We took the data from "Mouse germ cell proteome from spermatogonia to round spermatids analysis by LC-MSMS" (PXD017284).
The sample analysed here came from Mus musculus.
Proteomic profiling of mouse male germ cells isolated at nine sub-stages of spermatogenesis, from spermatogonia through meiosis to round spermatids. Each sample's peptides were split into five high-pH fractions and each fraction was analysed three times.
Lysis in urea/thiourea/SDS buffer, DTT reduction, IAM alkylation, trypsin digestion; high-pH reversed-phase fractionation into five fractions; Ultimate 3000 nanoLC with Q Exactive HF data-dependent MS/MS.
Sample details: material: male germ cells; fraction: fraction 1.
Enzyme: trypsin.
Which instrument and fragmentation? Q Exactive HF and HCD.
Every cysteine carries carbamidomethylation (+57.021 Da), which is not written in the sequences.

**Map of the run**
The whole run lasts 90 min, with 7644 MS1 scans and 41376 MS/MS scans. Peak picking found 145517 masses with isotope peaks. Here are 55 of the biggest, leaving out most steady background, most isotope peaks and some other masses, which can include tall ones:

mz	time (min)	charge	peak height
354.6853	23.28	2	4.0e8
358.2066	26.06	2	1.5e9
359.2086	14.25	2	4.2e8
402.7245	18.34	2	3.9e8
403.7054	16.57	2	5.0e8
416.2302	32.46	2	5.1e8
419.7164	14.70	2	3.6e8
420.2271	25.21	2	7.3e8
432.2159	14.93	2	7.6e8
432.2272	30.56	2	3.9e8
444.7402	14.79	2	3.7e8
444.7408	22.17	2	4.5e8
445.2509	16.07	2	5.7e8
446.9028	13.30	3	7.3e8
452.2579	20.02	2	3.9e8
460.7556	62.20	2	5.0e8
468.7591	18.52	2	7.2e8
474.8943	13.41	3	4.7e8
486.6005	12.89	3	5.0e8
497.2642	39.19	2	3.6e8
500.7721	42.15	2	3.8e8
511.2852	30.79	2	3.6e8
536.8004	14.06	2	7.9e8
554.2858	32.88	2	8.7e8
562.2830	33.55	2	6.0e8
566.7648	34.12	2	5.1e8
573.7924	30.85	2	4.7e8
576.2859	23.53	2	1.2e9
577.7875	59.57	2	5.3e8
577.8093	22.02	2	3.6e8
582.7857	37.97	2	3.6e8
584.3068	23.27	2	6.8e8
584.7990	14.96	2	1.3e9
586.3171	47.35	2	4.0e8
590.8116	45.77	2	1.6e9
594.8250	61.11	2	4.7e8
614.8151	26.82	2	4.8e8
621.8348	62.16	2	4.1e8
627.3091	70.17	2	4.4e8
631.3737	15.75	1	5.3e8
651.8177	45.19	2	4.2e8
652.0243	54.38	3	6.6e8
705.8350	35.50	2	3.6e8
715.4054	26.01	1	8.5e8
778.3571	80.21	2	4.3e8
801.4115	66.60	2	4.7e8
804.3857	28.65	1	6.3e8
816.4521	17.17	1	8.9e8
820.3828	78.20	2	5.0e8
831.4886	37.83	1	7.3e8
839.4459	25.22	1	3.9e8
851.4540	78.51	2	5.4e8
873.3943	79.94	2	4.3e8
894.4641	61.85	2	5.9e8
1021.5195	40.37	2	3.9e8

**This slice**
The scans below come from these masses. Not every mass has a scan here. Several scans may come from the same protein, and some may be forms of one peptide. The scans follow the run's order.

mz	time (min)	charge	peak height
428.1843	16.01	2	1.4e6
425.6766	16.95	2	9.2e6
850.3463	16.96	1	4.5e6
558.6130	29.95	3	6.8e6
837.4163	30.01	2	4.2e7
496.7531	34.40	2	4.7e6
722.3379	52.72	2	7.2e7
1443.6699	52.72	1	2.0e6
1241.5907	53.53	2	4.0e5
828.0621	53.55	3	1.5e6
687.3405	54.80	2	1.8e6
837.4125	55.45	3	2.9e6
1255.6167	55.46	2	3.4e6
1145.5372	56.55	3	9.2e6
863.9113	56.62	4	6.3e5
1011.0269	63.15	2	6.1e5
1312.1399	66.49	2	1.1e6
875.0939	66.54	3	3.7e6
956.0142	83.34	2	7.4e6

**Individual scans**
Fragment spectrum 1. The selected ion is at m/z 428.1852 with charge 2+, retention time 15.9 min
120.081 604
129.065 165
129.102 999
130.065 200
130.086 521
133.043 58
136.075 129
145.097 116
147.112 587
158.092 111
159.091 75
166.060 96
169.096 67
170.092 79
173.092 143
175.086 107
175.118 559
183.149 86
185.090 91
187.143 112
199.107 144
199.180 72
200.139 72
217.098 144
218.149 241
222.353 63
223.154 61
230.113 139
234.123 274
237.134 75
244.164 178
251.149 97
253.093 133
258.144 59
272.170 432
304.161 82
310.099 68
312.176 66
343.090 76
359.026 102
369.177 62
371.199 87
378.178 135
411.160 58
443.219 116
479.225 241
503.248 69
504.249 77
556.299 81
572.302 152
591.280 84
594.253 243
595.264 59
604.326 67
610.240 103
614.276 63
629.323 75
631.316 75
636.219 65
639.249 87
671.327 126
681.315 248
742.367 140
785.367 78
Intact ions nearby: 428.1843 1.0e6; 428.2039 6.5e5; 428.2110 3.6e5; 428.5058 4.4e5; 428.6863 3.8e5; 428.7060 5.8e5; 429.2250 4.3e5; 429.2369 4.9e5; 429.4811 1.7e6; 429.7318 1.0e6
Putative IDs:
* NFDTCAK (0.99)
Peak labels: 129.102 y1-H2O, 120.081 immonium F, 147.112 y1, 130.086 y1-NH3, 234.123 a2, 594.253 y5, 218.149 y2, 479.225 y4, 378.178 y3, 200.139 y2-H2O, 133.043 immonium C(cam)

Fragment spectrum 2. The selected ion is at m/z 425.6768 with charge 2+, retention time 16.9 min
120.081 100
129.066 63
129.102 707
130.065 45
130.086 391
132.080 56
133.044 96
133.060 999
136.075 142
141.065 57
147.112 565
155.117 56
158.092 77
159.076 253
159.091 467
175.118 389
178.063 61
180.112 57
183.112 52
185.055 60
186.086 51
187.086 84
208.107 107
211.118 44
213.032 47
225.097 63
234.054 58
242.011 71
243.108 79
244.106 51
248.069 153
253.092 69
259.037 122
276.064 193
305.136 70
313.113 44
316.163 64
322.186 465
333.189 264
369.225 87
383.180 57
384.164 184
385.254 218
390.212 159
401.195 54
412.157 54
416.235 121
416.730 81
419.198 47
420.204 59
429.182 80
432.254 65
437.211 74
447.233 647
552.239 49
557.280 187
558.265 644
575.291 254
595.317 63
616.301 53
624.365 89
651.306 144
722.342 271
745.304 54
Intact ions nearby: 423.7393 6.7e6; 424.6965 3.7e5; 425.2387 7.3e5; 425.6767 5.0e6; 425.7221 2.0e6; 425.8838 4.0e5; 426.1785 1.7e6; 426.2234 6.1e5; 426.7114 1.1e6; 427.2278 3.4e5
Putative IDs:
* DCQGGWK (0.99)
Peak labels: 129.102 y1-H2O, 447.233 y4, 558.265 y5-NH3, 147.112 y1, 159.091 immonium W, 130.086 y1-NH3, 333.189 y2, 575.291 y5, 276.064 b2, 390.212 y3, 248.069 a2, 133.044 immonium C(cam), 243.108 int QGG, 316.163 y2-NH3
Apparently also in the isolation window: KAVDDFR [z=2] - 175.118 y1, 322.186 y2, 437.211 y3, 552.239 y4, 651.306 y5, 722.342 y6

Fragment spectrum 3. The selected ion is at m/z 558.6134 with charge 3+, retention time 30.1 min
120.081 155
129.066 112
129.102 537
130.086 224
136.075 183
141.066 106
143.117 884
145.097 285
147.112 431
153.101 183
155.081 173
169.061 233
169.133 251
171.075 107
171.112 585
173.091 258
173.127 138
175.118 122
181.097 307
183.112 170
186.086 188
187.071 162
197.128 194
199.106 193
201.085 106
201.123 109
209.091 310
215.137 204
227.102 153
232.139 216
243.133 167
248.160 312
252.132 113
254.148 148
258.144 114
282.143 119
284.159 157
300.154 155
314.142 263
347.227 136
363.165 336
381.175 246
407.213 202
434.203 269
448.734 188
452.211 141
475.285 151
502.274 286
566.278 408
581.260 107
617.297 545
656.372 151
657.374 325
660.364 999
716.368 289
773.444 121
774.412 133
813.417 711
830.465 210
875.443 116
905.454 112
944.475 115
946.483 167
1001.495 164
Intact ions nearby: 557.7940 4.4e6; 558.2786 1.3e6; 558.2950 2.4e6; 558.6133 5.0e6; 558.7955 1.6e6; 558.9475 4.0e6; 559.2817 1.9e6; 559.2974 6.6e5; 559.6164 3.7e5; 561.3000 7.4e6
Putative IDs:
* EPATAEGTSGLGQQVTK (0.99)
Peak labels: 660.364 y6, 129.102 y1-H2O, 147.112 y1, 248.160 y2, 209.091 b2-H2O, 314.142 int GQQ, 381.175 b4-H2O, 130.086 y1-NH3, 830.465 y8, 199.106 a2, 227.102 b2, 475.285 y4, 452.211 b5-H2O, 347.227 y3, 773.444 y7, 258.144 int SGL

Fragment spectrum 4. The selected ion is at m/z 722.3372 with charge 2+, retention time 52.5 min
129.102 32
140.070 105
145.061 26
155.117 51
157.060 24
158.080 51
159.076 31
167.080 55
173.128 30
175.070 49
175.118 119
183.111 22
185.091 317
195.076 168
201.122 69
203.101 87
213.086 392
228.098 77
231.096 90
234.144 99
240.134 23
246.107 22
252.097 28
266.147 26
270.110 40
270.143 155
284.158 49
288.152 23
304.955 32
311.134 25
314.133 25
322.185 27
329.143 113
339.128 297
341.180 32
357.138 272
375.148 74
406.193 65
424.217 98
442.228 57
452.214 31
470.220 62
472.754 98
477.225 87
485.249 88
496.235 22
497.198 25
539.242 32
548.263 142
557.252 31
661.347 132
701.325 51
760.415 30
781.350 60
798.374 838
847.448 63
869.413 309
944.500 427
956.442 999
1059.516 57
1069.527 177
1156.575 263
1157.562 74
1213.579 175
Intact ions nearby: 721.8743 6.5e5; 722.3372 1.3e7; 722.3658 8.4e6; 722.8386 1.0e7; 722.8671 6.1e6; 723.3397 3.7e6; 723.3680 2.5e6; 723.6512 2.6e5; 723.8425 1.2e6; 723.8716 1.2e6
Putative IDs:
* ETGSISAPSEYFR (0.99)
Peak labels: 956.442 y8, 798.374 y6, 213.086 b2-H2O, 185.091 int PS, 869.413 y7, 357.138 b4-H2O, 1069.527 y9, 1213.579 y11, 175.118 y1, 231.096 b2, 485.249 y3, 203.101 a2, 228.098 int TGS-H2O, 375.148 b4, 201.122 int SI, 470.220 b5-H2O, 781.350 y6-NH3, 167.080 int PS-H2O, 701.325 y5, 270.110 b3-H2O, 159.076 int TG, 557.252 b6-H2O, 173.128 int SI-CO, 322.185 y2, 145.061 int GS, 314.133 int PSE, 183.111 int SI-H2O, 246.107 int TGS
Apparently also in the isolation window: SSLPDPSVLAAGDSK [z=2] - 175.070 b2, 234.144 y2, 288.152 b3, 406.193 y4, 477.225 y5, 548.263 y6, 661.347 y7, 760.415 y8, 847.448 y9, 944.500 y10, 1156.575 y12

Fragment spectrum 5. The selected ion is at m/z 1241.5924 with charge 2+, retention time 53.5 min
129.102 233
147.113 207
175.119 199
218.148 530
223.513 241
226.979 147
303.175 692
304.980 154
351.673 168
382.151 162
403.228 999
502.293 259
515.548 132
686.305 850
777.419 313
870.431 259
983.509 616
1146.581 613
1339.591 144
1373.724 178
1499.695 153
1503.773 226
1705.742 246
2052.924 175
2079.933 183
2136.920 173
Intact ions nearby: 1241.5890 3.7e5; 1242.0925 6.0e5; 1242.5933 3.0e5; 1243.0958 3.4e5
Putative IDs:
* TSRPEN[+0.9840]AIIYSNNEDFQVGQAK (0.90)
Peak labels: 403.228 y4, 686.305 b6, 983.509 b9, 1146.581 b10, 218.148 y2, 777.419 y7, 502.293 y5, 870.431 b8, 1705.742 b15, 129.102 y1-H2O, 147.113 y1, 2079.933 b18, 1499.695 y13

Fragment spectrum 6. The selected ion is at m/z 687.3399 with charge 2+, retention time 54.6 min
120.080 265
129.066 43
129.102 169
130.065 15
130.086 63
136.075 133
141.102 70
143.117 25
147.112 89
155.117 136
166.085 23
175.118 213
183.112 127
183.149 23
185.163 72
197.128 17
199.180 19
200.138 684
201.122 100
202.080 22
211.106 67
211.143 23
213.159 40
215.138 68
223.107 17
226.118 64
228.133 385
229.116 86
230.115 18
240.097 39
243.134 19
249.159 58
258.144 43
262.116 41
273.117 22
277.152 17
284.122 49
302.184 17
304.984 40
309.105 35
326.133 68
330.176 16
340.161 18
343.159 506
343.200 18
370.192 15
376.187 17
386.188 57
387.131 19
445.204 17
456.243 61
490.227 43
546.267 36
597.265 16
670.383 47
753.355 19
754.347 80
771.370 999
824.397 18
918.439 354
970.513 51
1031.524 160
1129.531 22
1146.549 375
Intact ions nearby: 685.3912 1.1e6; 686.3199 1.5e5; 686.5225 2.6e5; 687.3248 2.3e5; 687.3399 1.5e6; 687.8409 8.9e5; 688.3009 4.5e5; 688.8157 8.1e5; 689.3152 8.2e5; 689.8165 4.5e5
Putative IDs:
* NIDLFPQNQER (0.99)
Peak labels: 771.370 y6, 200.138 a2, 343.159 b3, 228.133 b2, 1146.549 y9, 918.439 y7, 120.080 immonium F, 175.118 y1, 1031.524 y8, 201.122 int ID-CO, 229.116 int ID, 754.347 y6-NH3, 326.133 b3-NH3, 211.106 b2-NH3, 226.118 int PQ, 456.243 b4, 386.188 y6²⁺, 1129.531 y9-NH3, 753.355 y6-H2O, 340.161 int PQN, 376.187 int DLF

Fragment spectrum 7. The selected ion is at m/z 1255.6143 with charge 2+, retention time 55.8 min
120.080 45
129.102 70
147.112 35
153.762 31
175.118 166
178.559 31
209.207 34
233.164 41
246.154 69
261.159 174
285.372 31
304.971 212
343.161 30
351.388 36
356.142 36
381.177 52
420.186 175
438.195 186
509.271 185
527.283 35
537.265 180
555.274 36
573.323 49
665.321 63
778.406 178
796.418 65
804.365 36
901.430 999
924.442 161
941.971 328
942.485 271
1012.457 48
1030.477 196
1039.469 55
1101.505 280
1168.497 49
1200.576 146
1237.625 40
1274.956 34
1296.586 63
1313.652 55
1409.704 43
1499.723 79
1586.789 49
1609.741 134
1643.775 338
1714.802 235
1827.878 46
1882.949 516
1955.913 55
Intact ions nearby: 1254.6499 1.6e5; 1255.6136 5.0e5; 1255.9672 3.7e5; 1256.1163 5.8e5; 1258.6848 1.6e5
Putative IDs:
* EPATGVQLAGSGELVAEPGPSSTEAR (0.99)
Peak labels: 901.430 y9, 1643.775 y17, 1101.505 y11, 1714.802 y18, 1030.477 y10, 438.195 b5-H2O, 537.265 b6-H2O, 778.406 b8-H2O, 175.118 y1, 1200.576 y12, 1499.723 y15, 246.154 y2, 796.418 b8, 665.321 b7-H2O, 1313.652 y13, 381.177 b4-H2O, 1586.789 y16, 1012.457 y10-H2O, 1827.878 y19, 1409.704 b15, 555.274 b6, 804.365 y8

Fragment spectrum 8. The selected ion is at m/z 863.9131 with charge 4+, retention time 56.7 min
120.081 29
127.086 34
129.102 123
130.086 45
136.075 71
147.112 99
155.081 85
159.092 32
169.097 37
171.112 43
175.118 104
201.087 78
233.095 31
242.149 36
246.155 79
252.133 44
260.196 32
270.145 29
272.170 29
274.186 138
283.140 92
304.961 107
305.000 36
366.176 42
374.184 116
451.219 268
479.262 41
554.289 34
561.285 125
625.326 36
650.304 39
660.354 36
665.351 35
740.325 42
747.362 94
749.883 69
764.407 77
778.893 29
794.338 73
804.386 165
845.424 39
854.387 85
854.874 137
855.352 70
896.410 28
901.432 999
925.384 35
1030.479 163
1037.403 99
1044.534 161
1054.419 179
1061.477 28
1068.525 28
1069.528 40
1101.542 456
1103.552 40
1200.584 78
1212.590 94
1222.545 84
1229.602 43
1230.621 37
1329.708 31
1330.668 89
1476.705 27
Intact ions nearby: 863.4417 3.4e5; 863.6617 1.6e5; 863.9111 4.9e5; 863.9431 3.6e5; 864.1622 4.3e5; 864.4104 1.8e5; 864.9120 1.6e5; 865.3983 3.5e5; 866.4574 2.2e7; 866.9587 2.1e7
Putative IDs:
* QGHPSTGEMEP[+15.9949]ATGVQLAGSGELVAEPGPSSTEAR picked at isotope +2 (0.85)
* QGHPSTGEM[+15.9949]EPATGVQLAGSGELVAEPGPSSTEAR picked at isotope +2 (0.05)
Peak labels (first sequence): 901.432 y9, 451.219 y9²⁺, 1054.419 b10, 804.386 y8, 1030.479 y10, 374.184 y7²⁺, 175.118 y1, 1037.403 b10-NH3, 747.362 y7, 155.081 int PG, 246.155 y2, 201.087 int AE, 1200.584 y12, 794.338 b8, 252.133 int PGP, 171.112 int VA, 650.304 y6, 242.149 int QL, 925.384 b9, 127.086 int PG-CO

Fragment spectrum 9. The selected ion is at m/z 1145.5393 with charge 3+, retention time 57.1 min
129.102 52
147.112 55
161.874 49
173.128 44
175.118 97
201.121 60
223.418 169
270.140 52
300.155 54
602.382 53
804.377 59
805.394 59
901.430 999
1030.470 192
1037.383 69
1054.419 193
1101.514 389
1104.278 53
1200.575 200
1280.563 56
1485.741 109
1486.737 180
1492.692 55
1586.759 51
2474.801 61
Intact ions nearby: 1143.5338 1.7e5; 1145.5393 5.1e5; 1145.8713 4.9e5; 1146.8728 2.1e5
Relative to scan 7, the neutral mass is about 924.38 Da heavier. Recurring here: scan 7's y1, y8, y9, y10, y11, y12 and y16.
Putative IDs:
* QGHPSTGEMEPATGVQLAGSGELVAEPGPSSTEAR (0.60)
Peak labels: 901.430 y9, 1101.514 y11, 1200.575 y12, 1054.419 b10, 1030.470 y10, 175.118 y1, 1037.383 b10-NH3, 804.377 y8, 300.155 int GEL, 270.140 int PAT, 1586.759 y16

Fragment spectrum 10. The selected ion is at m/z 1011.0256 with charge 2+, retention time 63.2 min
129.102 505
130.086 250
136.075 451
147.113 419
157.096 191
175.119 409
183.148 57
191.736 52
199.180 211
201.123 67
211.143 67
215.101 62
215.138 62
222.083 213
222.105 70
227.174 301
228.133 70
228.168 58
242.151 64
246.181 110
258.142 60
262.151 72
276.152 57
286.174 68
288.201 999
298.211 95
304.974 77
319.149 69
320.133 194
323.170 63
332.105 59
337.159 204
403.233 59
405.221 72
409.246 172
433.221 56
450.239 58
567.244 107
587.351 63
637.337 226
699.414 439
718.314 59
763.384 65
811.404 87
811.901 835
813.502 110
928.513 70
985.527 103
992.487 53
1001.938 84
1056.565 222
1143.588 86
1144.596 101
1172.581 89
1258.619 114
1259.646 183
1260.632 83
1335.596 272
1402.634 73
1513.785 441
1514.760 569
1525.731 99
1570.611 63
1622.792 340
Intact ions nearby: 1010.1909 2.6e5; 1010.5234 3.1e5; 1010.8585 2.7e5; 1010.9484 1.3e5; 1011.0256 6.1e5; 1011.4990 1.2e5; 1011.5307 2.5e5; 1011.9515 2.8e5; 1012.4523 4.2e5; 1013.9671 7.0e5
Putative IDs:
* ILATPPQEDAPSVDIAN[+0.9840]IR (0.99)
Peak labels: 288.201 y2, 811.901 y15²⁺, 175.119 y1, 1622.792 y15, 227.174 b2, 1056.565 y10, 199.180 a2, 985.527 y9, 1525.731 y14, 298.211 b3, 286.174 int LAT, 323.170 int PPQ, 587.351 y5, 403.233 y3

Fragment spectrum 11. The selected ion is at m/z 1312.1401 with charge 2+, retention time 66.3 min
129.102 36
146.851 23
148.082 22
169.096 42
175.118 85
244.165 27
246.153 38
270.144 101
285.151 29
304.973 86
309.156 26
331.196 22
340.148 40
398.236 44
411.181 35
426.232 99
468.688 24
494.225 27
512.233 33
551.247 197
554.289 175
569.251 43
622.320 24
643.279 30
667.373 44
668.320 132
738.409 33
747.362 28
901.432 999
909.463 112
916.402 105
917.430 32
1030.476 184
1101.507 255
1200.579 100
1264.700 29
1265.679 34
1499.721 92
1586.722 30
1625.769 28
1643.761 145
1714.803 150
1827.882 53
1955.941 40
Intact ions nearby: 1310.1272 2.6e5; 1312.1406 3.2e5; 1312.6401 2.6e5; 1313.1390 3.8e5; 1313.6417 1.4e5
Relative to scan 7, this peptide measures about 113.05 Da heavier. Recurring here: that scan's y9, y10, y11, y12, y15, y17, y18 and y19. Moved by the same mass: scan 7's b6 to 668.320 (b7 here), b8 to 909.463 (b9 here).
Putative IDs:
* [+42.0106]-AEPATGVQLAGSGELVAEPGPSSTEAR (0.99)
Peak labels: 901.432 y9, 1101.507 y11, 551.247 b6-H2O, 1030.476 y10, 554.289 int PATGVQ, 1714.803 y18, 1643.761 y17, 668.320 b7, 909.463 b9, 270.144 int PAT, 1200.579 y12, 426.232 int PATGV, 1499.721 y15, 175.118 y1, 1827.882 y19, 398.236 int GVQL, 569.251 b6, 169.096 int PA, 340.148 b3, 1955.941 y20, 246.153 y2, 411.181 b4, 512.233 b5, 1586.722 y16, 285.151 int GVQ, 747.362 y7, 1625.769 y17-H2O, 494.225 b5-H2O

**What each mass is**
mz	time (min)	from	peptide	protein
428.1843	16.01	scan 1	NFDTCAK	Slc12a7
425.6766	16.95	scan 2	DCQGGWK	Scml2
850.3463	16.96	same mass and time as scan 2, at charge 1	DCQGGWK	Scml2
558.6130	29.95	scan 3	EPATAEGTSGLGQQVTK	Scml2
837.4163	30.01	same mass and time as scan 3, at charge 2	EPATAEGTSGLGQQVTK	Scml2
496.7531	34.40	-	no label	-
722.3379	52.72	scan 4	ETGSISAPSEYFR	Scml2
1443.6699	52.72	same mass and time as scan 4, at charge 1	ETGSISAPSEYFR	Scml2
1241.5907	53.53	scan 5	TSRPEN[+0.9840]AIIYSNNEDFQVGQAK	Tkt
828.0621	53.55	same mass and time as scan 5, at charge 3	TSRPEN[+0.9840]AIIYSNNEDFQVGQAK	Tkt
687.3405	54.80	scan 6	NIDLFPQNQER	Slc12a7
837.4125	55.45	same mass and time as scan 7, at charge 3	EPATGVQLAGSGELVAEPGPSSTEAR	Scml2
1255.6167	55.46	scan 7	EPATGVQLAGSGELVAEPGPSSTEAR	Scml2
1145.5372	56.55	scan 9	QGHPSTGEMEPATGVQLAGSGELVAEPGPSSTEAR (uncertain)	Scml2, if the peptide is right
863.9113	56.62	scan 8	QGHPSTGEMEP[+15.9949]ATGVQLAGSGELVAEPGPSSTEAR picked at isotope +2 (site uncertain)	Scml2
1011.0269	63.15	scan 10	ILATPPQEDAPSVDIAN[+0.9840]IR	Tkt
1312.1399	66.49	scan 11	[+42.0106]-AEPATGVQLAGSGELVAEPGPSSTEAR	a variant or close relative of Scml2
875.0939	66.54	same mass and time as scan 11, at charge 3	[+42.0106]-AEPATGVQLAGSGELVAEPGPSSTEAR	a variant or close relative of Scml2
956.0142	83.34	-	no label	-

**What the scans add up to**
- Scans 1 and 6: 2 peptides of Solute carrier family 12 member 7 (Slc12a7, Q9WVL3). These scans cover residues 319-325 and 830-840 of its 1083 residues.
- Scans 2, 3, 4, 7, 8 and 11: 6 peptides of Scm polycomb group protein like 2 (Scml2, B1AVB2) or of its close relatives. Scan 9 may belong here too.
- Scans 5 and 10: 2 peptides of Transketolase (Tkt, P40142). These scans cover residues 284-302 and 472-493 of its 623 residues.